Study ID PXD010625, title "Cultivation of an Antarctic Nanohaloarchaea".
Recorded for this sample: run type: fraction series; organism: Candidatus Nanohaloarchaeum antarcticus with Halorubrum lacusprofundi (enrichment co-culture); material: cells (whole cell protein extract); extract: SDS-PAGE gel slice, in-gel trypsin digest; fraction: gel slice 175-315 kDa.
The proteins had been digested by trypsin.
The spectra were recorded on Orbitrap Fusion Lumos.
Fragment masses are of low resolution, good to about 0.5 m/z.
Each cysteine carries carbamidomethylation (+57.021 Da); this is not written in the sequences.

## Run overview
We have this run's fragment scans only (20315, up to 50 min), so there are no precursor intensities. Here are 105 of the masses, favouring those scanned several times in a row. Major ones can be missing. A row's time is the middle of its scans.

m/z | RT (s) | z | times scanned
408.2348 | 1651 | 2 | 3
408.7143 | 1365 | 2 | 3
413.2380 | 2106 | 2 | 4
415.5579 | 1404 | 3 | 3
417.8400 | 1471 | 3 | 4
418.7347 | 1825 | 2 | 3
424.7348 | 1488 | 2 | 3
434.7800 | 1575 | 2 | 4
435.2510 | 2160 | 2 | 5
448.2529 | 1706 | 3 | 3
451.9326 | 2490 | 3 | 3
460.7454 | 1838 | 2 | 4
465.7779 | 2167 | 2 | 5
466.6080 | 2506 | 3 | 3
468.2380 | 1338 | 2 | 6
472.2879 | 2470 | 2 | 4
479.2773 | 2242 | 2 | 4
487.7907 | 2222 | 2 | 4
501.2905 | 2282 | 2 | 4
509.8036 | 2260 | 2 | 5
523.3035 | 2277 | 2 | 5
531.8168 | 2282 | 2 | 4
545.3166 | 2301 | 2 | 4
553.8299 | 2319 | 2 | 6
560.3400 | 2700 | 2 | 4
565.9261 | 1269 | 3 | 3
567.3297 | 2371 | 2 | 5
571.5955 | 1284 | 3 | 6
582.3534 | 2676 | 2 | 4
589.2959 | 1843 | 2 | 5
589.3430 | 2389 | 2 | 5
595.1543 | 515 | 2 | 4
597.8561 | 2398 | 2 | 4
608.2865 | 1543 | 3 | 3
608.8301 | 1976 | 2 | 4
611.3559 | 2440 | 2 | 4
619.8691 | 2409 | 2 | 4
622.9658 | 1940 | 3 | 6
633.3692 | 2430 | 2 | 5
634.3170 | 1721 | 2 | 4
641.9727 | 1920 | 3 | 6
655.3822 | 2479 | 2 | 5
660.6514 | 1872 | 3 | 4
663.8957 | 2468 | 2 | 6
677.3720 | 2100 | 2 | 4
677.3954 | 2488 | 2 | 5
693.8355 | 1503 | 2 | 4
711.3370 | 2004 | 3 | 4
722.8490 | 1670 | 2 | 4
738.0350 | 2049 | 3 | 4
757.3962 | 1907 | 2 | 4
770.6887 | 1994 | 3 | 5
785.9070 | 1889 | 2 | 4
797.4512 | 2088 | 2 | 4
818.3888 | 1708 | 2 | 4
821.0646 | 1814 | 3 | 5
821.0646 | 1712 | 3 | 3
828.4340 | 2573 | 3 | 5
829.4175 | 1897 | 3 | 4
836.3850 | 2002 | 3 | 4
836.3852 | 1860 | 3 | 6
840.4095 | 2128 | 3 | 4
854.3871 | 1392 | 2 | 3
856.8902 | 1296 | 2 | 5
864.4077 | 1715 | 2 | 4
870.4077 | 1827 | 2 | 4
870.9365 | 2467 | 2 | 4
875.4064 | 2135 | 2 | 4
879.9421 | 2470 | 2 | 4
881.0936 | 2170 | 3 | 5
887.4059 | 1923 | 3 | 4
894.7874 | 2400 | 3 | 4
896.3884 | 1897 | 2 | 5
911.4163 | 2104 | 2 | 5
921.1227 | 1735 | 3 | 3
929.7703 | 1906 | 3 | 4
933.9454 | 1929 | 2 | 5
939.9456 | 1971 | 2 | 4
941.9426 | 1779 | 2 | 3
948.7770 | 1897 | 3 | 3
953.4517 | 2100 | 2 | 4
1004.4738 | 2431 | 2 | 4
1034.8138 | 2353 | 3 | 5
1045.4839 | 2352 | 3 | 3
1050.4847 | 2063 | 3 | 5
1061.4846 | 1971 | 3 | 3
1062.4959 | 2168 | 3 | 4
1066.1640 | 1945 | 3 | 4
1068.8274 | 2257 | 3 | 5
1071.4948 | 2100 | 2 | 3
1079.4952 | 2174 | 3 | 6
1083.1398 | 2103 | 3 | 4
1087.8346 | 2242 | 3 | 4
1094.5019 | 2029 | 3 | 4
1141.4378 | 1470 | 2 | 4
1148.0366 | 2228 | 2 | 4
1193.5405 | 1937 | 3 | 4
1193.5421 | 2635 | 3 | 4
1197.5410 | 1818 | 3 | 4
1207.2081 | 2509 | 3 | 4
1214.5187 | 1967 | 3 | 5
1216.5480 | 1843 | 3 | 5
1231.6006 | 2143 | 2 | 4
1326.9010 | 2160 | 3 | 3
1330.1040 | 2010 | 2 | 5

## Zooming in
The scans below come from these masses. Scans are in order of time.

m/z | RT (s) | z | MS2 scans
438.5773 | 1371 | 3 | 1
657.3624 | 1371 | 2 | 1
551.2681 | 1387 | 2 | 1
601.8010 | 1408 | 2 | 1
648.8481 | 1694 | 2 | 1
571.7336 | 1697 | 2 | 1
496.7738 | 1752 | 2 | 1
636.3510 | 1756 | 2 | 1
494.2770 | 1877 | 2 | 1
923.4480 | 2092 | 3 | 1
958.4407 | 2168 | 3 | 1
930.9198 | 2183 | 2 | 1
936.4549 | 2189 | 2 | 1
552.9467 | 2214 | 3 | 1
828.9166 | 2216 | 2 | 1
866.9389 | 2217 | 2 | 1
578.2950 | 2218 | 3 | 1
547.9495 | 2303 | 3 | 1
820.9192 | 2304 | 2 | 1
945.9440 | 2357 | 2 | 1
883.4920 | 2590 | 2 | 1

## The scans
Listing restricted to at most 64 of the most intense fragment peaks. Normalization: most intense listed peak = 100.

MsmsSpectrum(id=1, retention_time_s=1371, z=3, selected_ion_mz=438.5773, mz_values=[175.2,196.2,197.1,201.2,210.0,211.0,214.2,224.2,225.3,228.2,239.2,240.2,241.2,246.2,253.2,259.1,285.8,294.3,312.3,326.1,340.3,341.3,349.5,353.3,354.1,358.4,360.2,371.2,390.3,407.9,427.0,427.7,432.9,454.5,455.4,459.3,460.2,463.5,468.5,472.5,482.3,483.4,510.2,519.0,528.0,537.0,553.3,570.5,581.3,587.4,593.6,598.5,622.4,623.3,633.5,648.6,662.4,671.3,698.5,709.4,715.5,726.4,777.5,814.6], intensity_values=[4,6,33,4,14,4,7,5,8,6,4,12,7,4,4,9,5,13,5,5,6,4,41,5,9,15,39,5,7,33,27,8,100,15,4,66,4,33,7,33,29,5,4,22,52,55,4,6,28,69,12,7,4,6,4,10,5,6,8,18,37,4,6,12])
Top candidate: QLEEVQKVNAR
Confidence: confident
Lower-ranked matches: nothing close
Explained peaks:
- y1, 175.2
- a2, 214.2
- b2-18, 224.2
- y2-18, 228.2
- y2, 246.2
- y5^2+, 294.3
- b3-18, 353.3
- b3-17, 354.1
- y6^2+, 358.4
- y3, 360.2
- b3, 371.2
- y7^2+, 407.9
- precursor-18^3+, 432.9
- y4, 459.3
- y4 isotope, 460.2
- y8^2+, 472.5
- b4-18, 482.3
- b4-18 isotope, 483.4
- y9^2+, 537.0
- b5-18, 581.3
- y5, 587.4
- y10^2+, 593.6
- y6-17, 698.5
- b6-18, 709.4
- y6, 715.5
- y7, 814.6

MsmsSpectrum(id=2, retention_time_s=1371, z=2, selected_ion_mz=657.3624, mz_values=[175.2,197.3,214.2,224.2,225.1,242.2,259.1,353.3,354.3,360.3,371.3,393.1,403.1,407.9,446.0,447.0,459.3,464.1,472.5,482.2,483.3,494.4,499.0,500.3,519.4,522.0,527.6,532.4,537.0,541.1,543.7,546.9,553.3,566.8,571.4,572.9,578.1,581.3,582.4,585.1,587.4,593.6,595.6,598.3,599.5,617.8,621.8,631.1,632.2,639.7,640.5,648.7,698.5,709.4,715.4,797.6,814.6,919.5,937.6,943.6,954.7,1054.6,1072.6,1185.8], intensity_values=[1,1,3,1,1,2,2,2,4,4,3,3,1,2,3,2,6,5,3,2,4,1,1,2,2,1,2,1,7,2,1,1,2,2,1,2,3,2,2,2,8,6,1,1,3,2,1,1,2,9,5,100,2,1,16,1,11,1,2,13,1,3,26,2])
The same neutral mass as scan 1, at another charge and at about the same time. Shared peaks include that scan's y3, y4, y5, y6, y7, y8^2+, y9^2+ and y10^2+.
Top candidate: QLEEVQKVNAR
Confidence: confident
Lower-ranked matches: nothing close
Explained peaks:
- a2, 214.2
- b2, 242.2
- b3-17, 354.3
- y3, 360.3
- b3, 371.3
- y4, 459.3
- y8^2+, 472.5
- b4-17, 483.3
- b4, 500.3
- y9^2+, 537.0
- b5-18, 581.3
- y5, 587.4
- y10^2+, 593.6
- b5, 599.5
- precursor-18^2+, 648.7
- y6, 715.4
- y7, 814.6
- y8, 943.6
- y9-18, 1054.6
- y9, 1072.6
- y10, 1185.8

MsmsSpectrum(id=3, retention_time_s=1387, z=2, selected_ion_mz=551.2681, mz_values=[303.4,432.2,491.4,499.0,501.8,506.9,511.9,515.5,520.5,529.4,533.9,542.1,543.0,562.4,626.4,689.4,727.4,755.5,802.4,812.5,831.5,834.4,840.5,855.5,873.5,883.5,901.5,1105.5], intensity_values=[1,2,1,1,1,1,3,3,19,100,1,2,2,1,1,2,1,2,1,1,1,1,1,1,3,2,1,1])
Top candidate: no reliable match

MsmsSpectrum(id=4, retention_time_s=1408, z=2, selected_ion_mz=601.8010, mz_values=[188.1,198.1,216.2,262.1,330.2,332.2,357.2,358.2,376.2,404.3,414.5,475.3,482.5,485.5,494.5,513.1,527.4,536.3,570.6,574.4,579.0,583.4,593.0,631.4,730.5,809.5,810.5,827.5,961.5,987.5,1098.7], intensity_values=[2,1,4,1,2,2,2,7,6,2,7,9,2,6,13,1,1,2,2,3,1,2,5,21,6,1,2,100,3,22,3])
Top candidate: NTCPVGVATQR
Confidence: confident
Lower-ranked matches: nothing close
Explained peaks:
- a2, 188.1
- b2-18, 198.1
- b2, 216.2
- b3-18, 358.2
- b3, 376.2
- y3, 404.3
- y8^2+, 414.5
- y4, 475.3
- y9-18^2+, 485.5
- y9^2+, 494.5
- y5, 574.4
- precursor-18^2+, 593.0
- y6, 631.4
- y7, 730.5
- y8-18, 809.5
- y8-17, 810.5
- y8, 827.5
- y9, 987.5

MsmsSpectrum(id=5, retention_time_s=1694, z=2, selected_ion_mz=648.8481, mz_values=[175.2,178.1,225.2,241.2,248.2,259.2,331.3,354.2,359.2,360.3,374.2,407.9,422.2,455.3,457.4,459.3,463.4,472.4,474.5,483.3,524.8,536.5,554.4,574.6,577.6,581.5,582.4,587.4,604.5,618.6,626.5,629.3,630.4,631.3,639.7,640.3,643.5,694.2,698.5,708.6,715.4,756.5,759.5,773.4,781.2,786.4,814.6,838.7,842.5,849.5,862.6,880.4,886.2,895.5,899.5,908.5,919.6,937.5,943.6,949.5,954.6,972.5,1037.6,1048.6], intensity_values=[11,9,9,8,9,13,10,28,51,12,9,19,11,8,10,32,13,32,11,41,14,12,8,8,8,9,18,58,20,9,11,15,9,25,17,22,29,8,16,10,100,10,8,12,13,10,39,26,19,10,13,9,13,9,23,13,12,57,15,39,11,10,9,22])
Relative to scan 1, the neutral mass is about 17.03 Da lighter. Shared peaks include that scan's y1, y3, y4, y5, y6, y7, y7^2+ and y8^2+. Shifted by that mass: that scan's b3 to 354.2.
Top candidate: [-17.0265]-QLEEVQKVNAR
Confidence: confident
Lower-ranked matches: nothing close
Explained peaks:
- y1, 175.2
- b2, 225.2
- b3, 354.2
- y3, 360.3
- y7^2+, 407.9
- a4, 455.3
- y4, 459.3
- y8^2+, 472.4
- b4, 483.3
- a5, 554.4
- b5, 582.4
- y5, 587.4
- y6-17, 698.5
- y6, 715.4
- y7, 814.6
- b8-18, 919.6
- b8, 937.5
- y8, 943.6

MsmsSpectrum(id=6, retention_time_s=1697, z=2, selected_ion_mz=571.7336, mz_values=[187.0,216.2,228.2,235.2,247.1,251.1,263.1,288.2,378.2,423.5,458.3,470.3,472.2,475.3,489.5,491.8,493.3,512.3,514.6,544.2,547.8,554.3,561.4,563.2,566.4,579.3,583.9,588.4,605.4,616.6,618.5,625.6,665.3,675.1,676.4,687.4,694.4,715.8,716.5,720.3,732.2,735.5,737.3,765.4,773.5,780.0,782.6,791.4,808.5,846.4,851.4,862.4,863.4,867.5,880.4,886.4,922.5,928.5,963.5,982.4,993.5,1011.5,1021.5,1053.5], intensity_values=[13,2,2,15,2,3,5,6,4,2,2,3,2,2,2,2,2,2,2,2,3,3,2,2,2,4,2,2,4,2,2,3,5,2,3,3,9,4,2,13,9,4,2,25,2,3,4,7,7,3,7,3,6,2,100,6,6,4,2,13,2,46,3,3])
Top candidate: MMDADRFDAA
Confidence: confident
Lower-ranked matches: nothing close
Explained peaks:
- a2, 235.2
- b2, 263.1
- b3, 378.2
- y5-18, 561.4
- y5, 579.3
- y6-18, 676.4
- y6, 694.4
- b6, 720.3
- y7, 765.4
- y8-18, 862.4
- y8-17, 863.4
- y8, 880.4
- b8, 982.4
- y9-18, 993.5
- y9, 1011.5
- b9, 1053.5

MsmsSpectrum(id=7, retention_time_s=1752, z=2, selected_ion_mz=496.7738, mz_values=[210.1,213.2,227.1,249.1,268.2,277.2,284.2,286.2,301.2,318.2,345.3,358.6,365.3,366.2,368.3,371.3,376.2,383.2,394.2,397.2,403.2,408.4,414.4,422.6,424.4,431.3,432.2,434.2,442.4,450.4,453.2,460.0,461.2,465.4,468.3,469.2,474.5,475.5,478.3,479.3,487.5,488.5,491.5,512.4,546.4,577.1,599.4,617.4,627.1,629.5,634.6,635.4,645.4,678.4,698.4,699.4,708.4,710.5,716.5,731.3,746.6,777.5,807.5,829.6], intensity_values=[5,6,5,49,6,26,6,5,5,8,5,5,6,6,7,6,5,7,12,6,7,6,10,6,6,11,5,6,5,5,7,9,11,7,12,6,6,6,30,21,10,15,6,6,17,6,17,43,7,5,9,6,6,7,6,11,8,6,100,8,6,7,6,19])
Top candidate: YLVADLNGK
Confidence: fairly confident
Lower-ranked matches: nothing close
Explained peaks:
- a2, 249.1
- b2, 277.2
- y3-17, 301.2
- y3, 318.2
- b3, 376.2
- y4-17, 414.4
- y4, 431.3
- y5, 546.4
- y6-18, 599.4
- y6, 617.4
- y7-18, 698.4
- y7-17, 699.4
- y7, 716.5
- y8, 829.6

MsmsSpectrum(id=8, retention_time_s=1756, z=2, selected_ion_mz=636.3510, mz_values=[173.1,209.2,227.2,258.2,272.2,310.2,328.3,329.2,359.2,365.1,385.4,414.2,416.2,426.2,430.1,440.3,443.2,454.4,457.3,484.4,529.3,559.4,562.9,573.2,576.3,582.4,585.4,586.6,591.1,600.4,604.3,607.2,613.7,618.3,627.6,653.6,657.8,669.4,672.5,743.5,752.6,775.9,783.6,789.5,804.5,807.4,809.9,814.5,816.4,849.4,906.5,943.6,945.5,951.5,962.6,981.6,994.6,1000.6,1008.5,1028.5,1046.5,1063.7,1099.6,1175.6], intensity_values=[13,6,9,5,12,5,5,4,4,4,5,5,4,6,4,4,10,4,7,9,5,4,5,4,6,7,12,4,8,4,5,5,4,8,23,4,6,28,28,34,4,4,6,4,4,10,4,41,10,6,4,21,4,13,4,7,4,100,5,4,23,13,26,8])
Top candidate: TAVGEAASTVIPR
Confidence: confident
Lower-ranked matches: nothing close
Explained peaks:
- b2, 173.1
- y2 or b3, 272.2
- y3, 385.4
- b5-18, 440.3
- y4, 484.4
- b6, 529.3
- b7-18, 582.4
- y5, 585.4
- y5 isotope, 586.6
- b7, 600.4
- precursor-18^2+, 627.6
- b8-18, 669.4
- y6, 672.5
- y7, 743.5
- y8, 814.5
- y9, 943.6
- y10, 1000.6
- y11, 1099.6

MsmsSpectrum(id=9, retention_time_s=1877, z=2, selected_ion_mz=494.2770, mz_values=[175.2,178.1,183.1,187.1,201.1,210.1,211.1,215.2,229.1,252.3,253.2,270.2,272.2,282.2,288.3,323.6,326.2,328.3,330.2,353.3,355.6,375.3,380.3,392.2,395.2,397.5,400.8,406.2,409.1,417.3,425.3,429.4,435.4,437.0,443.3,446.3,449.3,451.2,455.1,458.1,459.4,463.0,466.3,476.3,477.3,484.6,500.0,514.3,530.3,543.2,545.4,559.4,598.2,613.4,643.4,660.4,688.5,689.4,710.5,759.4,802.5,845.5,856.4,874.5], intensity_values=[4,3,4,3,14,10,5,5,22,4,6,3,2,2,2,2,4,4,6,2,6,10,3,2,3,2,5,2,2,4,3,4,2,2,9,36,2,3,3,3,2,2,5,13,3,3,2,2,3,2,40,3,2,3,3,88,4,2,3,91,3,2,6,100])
Top candidate: IDVDVASLR
Confidence: confident
Lower-ranked matches: nothing close
Explained peaks:
- y1, 175.2
- a2, 201.1
- b2, 229.1
- y2, 288.3
- b3, 328.3
- y3, 375.3
- b4-18, 425.3
- b4, 443.3
- y4, 446.3
- a5, 514.3
- y5, 545.4
- b6, 613.4
- y6-17, 643.4
- y6, 660.4
- y7, 759.4
- y8-18, 856.4
- y8, 874.5

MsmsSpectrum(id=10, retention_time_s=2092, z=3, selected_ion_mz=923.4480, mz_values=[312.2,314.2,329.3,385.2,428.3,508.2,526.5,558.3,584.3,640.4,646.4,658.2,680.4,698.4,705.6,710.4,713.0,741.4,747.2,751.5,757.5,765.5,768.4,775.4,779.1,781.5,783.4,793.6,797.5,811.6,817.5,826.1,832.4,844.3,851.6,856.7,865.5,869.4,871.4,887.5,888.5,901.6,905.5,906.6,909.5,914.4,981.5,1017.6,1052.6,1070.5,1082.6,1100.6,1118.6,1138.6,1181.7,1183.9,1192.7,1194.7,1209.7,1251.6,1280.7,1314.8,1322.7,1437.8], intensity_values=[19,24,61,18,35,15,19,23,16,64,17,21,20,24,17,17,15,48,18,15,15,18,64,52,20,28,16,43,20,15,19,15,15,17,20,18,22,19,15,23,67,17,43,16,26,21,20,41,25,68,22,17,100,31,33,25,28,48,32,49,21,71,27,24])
Top candidate: VVDAPPDSEATVGTDPVTEFTPDVPGR
Confidence: confident
Lower-ranked matches: nothing close
Explained peaks:
- b3, 314.2
- y3, 329.3
- b4, 385.2
- y4, 428.3
- y6, 640.4
- y7, 741.4
- b8, 781.5
- b17^2+, 826.1
- y16^2+, 844.3
- y8, 888.5
- b10, 981.5
- y9, 1017.6
- b11, 1082.6
- y10-18, 1100.6
- y10, 1118.6
- b12, 1181.7
- y23^2+, 1192.7
- y12, 1314.8

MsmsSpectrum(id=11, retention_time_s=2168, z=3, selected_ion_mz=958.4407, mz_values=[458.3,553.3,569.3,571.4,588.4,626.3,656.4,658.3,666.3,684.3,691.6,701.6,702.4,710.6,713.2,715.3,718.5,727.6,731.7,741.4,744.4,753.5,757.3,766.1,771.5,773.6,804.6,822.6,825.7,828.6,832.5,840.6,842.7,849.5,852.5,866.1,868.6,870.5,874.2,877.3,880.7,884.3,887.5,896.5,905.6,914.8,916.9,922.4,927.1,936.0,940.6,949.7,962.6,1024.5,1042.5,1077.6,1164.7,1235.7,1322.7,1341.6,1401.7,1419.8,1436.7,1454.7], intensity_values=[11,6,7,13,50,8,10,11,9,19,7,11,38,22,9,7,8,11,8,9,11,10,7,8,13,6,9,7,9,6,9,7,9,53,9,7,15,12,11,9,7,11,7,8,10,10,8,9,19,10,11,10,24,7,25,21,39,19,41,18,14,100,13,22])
Top candidate: ADETGPIGEGDPSDIPSASDLFNPGTSAR
Confidence: confident
Lower-ranked matches: nothing close
Explained peaks:
- b6-18, 553.3
- b6 or y6-17, 571.4
- y6, 588.4
- a7, 656.4
- b7-18, 666.3
- b7, 684.3
- y14-18^2+, 701.6
- y7, 702.4
- y14^2+, 710.6
- b8, 741.4
- y8, 849.5
- b9-18, 852.5
- b9, 870.5
- y9, 962.6
- b11-18, 1024.5
- b11, 1042.5
- y10, 1077.6
- y11, 1164.7
- y12, 1235.7
- y13, 1322.7
- b14, 1341.6
- y28^2+ or y14-18, 1401.7
- y14, 1419.8
- b15-18, 1436.7
- b15, 1454.7

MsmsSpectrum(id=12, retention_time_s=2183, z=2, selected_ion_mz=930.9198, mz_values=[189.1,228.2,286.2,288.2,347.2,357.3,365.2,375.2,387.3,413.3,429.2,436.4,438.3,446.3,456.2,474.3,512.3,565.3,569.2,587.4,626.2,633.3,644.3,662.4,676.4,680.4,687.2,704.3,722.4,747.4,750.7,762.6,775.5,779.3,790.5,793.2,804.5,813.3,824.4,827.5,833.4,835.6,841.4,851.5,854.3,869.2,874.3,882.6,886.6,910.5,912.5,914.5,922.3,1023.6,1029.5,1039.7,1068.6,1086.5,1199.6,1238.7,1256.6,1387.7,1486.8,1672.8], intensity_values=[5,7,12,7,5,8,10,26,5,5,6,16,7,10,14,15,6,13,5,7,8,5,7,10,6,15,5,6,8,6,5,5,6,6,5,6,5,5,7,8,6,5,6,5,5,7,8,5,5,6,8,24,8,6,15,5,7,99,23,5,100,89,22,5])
Top candidate: STGEVMGIGDSFDEAFAK
Confidence: confident
Lower-ranked matches: nothing close
Explained peaks:
- b2, 189.1
- b3-18, 228.2
- b4-18, 357.3
- y3, 365.2
- b4, 375.2
- y4, 436.4
- a5, 446.3
- b5-18, 456.2
- b5, 474.3
- y5, 565.3
- b6-18, 587.4
- b7-18, 644.3
- b7 or y6-18, 662.4
- y6, 680.4
- a8, 747.4
- b8, 775.5
- a9, 804.5
- y7, 827.5
- y8, 914.5
- y9, 1029.5
- y10-18, 1068.6
- y10, 1086.5
- y11, 1199.6
- y12-18, 1238.7
- y12, 1256.6
- y13, 1387.7
- y14, 1486.8
- y16, 1672.8

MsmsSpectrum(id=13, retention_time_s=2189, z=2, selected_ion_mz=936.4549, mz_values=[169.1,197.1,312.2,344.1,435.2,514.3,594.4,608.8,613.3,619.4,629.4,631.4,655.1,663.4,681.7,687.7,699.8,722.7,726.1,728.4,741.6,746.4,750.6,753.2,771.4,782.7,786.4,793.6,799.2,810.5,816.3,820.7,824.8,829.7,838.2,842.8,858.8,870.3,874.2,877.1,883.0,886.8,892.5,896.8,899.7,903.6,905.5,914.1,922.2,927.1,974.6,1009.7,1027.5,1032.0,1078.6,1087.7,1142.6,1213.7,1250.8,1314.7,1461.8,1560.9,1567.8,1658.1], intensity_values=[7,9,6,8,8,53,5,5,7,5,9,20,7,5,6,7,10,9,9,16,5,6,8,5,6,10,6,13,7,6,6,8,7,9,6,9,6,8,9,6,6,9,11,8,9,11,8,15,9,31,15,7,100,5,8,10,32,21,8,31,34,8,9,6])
Top candidate: DVPVFTADPSDVDPLER
Confidence: confident
Lower-ranked matches: nothing close
Explained peaks:
- b2-18, 197.1
- b3, 312.2
- y4, 514.3
- y5, 629.4
- a6, 631.4
- y13-18^2+, 722.7
- y6, 728.4
- y15-18^2+, 820.7
- y15^2+, 829.7
- y16-18^2+, 870.3
- precursor-18^2+, 927.1
- y9-18, 1009.7
- y9, 1027.5
- y10, 1142.6
- y11, 1213.7
- y12, 1314.7
- y13, 1461.8
- y14, 1560.9

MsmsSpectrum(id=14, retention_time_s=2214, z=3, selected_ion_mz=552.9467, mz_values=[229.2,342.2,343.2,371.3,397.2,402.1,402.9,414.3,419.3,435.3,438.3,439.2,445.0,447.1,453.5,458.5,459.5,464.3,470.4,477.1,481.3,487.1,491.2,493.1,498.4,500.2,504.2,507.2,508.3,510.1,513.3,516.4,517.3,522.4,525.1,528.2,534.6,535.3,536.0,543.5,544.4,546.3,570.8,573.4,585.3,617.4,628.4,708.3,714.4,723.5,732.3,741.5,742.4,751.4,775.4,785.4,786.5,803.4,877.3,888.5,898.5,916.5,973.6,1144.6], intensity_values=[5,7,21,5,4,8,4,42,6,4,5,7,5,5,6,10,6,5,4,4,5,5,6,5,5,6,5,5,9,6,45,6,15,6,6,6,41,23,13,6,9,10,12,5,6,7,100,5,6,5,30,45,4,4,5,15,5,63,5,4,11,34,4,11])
Top candidate: M[+15.9949]PDSVADALLDVAPAR
Confidence: confident
Lower-ranked matches: nothing close
Explained peaks:
- y2-17, 229.2
- b3-18, 342.2
- y3, 343.2
- y7^2+, 371.3
- b8^2+, 402.1
- y4, 414.3
- b4, 447.1
- y5, 513.3
- b5, 546.3
- b6, 617.4
- y6, 628.4
- b7-18, 714.4
- y7-18, 723.5
- b7, 732.3
- y7, 741.5
- y7 isotope, 742.4
- b8-18, 785.4
- b8-18 isotope, 786.5
- b8, 803.4
- b9-18, 898.5
- b9, 916.5
- b11, 1144.6

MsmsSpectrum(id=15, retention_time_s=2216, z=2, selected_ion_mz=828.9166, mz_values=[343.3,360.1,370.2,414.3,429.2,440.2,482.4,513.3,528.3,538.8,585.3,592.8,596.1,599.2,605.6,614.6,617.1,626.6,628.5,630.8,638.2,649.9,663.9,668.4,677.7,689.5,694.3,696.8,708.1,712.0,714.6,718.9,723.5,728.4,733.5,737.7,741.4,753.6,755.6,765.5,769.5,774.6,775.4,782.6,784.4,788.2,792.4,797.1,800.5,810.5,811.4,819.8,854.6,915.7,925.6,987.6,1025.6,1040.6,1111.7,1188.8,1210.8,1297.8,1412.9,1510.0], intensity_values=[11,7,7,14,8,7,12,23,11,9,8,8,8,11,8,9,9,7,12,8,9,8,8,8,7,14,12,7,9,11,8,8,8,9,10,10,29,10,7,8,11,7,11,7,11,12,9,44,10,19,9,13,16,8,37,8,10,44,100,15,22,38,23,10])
Same neutral mass as scan 14, at another charge and at about the same time. Recurring here: scan 14's y3, y4, y5, y6 and y7.
Top candidate: M[+15.9949]PDSVADALLDVAPAR
Confidence: confident
Lower-ranked matches: nothing close
Explained peaks:
- y3, 343.3
- b3, 360.1
- y4, 414.3
- b4-18, 429.2
- y5, 513.3
- b5-18, 528.3
- y6, 628.5
- y7-18, 723.5
- y7, 741.4
- y15^2+, 755.6
- precursor-18^2+, 819.8
- y8, 854.6
- y9, 925.6
- y10, 1040.6
- y11, 1111.7
- y12, 1210.8
- y13, 1297.8
- y14, 1412.9
- y15, 1510.0

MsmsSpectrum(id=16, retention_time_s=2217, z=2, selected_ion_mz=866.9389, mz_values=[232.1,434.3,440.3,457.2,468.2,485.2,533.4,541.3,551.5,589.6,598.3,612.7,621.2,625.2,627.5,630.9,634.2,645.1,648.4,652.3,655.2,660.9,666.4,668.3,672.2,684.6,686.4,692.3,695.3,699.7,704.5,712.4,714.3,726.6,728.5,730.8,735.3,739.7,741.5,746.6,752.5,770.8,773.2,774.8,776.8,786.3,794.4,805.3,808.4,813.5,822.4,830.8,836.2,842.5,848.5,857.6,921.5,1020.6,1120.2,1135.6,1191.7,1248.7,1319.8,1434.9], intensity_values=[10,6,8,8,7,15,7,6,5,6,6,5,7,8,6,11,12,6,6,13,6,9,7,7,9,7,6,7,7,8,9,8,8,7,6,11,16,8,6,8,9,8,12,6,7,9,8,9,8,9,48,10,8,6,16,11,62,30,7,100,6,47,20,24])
Top candidate: GIQDAIDVVSTTVSDGR
Confidence: confident
Lower-ranked matches: nothing close
Explained peaks:
- y2, 232.1
- y4, 434.3
- b5-17, 468.2
- b5, 485.2
- y5, 533.4
- b6, 598.3
- y12^2+, 625.2
- b7-18, 695.3
- y7, 735.3
- b8-18, 794.4
- y8-17, 805.3
- y8, 822.4
- y9, 921.5
- y10, 1020.6
- y11, 1135.6
- y12, 1248.7
- y13, 1319.8
- y14, 1434.9

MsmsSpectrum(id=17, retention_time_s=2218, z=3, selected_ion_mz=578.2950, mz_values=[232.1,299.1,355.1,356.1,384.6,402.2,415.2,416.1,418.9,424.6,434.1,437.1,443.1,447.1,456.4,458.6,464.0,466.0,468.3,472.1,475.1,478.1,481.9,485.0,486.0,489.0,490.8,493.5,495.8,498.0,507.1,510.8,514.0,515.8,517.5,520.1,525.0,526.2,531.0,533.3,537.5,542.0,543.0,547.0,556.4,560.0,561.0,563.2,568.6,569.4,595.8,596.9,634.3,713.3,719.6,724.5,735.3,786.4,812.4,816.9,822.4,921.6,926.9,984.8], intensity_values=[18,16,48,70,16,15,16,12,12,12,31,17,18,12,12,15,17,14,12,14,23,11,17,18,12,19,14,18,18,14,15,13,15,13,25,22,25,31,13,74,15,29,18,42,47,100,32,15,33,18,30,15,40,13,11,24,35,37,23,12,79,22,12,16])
Same neutral mass as scan 16, in a different charge state and at about the same time. Shared peaks include scan 16's y2, y4, y5, y7, y8 and y9.
Top candidate: GIQDAIDVVSTTVSDGR
Confidence: confident
Lower-ranked matches: nothing close
Explained peaks:
- y2, 232.1
- b3, 299.1
- y4, 434.1
- b9^2+, 456.4
- b5-17, 468.3
- b10-18^2+, 490.8
- y10^2+, 510.8
- y5, 533.3
- y11^2+, 568.6
- y6, 634.3
- b7, 713.3
- y7, 735.3
- b8, 812.4
- y8, 822.4
- y9, 921.6

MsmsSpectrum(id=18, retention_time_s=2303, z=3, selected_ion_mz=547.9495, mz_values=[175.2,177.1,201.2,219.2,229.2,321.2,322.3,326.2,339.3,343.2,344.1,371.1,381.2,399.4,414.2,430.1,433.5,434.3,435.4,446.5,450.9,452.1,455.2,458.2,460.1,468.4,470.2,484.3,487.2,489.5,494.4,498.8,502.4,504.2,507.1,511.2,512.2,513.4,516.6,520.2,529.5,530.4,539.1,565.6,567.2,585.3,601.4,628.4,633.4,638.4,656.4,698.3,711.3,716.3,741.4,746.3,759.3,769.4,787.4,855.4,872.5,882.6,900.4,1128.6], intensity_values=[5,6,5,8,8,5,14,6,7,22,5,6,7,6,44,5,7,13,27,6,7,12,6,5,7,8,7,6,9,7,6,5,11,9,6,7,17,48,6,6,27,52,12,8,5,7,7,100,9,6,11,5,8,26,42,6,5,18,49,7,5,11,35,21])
Top candidate: MPDSVADALLDVAPAR as its M+1 isotope
Confidence: confident
Lower-ranked matches: nothing close
Explained peaks:
- y1, 175.2
- a2, 201.2
- y3, 343.2
- y4, 414.2
- b5-18, 512.2
- y5, 513.4
- b5, 530.4
- b6, 601.4
- y6, 628.4
- b7, 716.3
- y7, 741.4
- b8-18, 769.4
- b8, 787.4
- b9, 900.4
- b11, 1128.6

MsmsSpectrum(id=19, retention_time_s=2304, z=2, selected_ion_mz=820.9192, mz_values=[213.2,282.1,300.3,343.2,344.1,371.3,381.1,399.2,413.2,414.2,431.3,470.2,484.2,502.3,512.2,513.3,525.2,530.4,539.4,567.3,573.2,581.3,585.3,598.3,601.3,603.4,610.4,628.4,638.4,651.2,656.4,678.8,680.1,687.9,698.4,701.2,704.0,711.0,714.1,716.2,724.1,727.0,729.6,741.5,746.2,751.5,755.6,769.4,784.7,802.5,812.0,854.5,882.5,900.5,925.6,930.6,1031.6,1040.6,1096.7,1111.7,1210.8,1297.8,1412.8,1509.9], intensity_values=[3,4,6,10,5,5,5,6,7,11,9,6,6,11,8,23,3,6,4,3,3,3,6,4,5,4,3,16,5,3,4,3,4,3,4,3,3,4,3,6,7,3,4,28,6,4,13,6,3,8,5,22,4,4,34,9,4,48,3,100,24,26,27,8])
Relative to scan 14, this peptide measures about 15.99 Da lighter. Shared peaks include that scan's y3, y4, y5, y6 and y7. Shifted by that mass: scan 14's b4 to 431.3, b5 to 530.4, b6 to 601.3, b7 to 716.2, b9 to 900.5.
Top candidate: MPDSVADALLDVAPAR
Confidence: confident
Lower-ranked matches: nothing close
Explained peaks:
- y3, 343.2
- b3, 344.1
- b4-18, 413.2
- y4, 414.2
- b4, 431.3
- a5, 502.3
- b5-18, 512.2
- y5, 513.3
- b5, 530.4
- a6, 573.2
- b6, 601.3
- y6-18, 610.4
- y6, 628.4
- b7-18, 698.4
- b7, 716.2
- y7, 741.5
- y15^2+, 755.6
- b8-18, 769.4
- precursor-18^2+, 812.0
- y8, 854.5
- b9-18, 882.5
- b9, 900.5
- y9, 925.6
- y10, 1040.6
- y11, 1111.7
- y12, 1210.8
- y13, 1297.8
- y14, 1412.8
- y15, 1509.9

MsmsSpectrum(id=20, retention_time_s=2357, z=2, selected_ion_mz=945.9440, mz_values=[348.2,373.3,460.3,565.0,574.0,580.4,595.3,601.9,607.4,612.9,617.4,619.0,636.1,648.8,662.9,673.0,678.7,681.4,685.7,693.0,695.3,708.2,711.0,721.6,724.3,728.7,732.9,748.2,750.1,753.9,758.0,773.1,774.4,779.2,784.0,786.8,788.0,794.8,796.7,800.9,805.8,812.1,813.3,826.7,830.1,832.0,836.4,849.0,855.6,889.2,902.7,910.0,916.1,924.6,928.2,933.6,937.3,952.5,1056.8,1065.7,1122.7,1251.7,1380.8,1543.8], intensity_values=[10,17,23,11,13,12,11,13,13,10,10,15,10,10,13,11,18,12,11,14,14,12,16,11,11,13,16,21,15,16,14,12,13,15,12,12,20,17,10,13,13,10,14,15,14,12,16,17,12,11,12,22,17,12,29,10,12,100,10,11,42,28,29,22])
Top candidate: EAFYEEGLPTFFSPEK
Confidence: confident
Lower-ranked matches: nothing close
Explained peaks:
- b3, 348.2
- y3, 373.3
- y4, 460.3
- y5, 607.4
- y7, 855.6
- y8, 952.5
- y9, 1065.7
- y10, 1122.7
- y11, 1251.7
- y12, 1380.8
- y13, 1543.8

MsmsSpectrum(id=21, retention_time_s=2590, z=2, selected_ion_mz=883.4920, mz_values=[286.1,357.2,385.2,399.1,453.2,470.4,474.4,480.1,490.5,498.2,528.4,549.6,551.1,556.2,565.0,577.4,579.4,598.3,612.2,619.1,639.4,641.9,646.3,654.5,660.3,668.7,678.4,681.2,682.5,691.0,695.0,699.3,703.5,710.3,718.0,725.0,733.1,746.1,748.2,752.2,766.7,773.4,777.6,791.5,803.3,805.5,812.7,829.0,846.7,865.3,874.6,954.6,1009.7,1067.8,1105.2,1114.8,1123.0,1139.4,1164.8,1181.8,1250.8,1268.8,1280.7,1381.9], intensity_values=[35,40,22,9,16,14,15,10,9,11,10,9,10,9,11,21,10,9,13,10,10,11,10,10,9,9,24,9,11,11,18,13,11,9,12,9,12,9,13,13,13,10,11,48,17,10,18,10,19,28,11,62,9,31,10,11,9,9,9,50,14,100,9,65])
Top candidate: LGDVLSNLYLTSMVLK
Confidence: confident
Lower-ranked matches: nothing close
Explained peaks:
- b3, 286.1
- a4, 357.2
- b4, 385.2
- a5, 470.4
- y4, 490.5
- b5, 498.2
- y5, 577.4
- y6, 678.4
- b7-17, 682.5
- b7, 699.3
- y7, 791.5
- b8, 812.7
- precursor-18^2+, 874.6
- y8, 954.6
- y9, 1067.8
- y10, 1181.8
- y11, 1268.8
- y12, 1381.9

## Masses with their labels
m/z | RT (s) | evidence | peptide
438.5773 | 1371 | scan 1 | QLEEVQKVNAR
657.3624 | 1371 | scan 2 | QLEEVQKVNAR
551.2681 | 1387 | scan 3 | unlabelled
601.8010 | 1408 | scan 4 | NTCPVGVATQR
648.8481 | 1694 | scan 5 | [-17.0265]-QLEEVQKVNAR
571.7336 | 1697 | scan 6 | MMDADRFDAA
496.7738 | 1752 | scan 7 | YLVADLNGK
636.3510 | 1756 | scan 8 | TAVGEAASTVIPR
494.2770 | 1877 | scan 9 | IDVDVASLR
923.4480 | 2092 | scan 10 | VVDAPPDSEATVGTDPVTEFTPDVPGR
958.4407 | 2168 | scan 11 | ADETGPIGEGDPSDIPSASDLFNPGTSAR
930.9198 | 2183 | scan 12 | STGEVMGIGDSFDEAFAK
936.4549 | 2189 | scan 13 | DVPVFTADPSDVDPLER
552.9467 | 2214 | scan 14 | M[+15.9949]PDSVADALLDVAPAR
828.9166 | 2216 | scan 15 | M[+15.9949]PDSVADALLDVAPAR
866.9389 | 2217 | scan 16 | GIQDAIDVVSTTVSDGR
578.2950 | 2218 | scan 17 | GIQDAIDVVSTTVSDGR
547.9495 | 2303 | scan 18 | MPDSVADALLDVAPAR as its M+1 isotope
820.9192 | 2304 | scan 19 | MPDSVADALLDVAPAR
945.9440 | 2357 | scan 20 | EAFYEEGLPTFFSPEK
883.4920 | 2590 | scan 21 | LGDVLSNLYLTSMVLK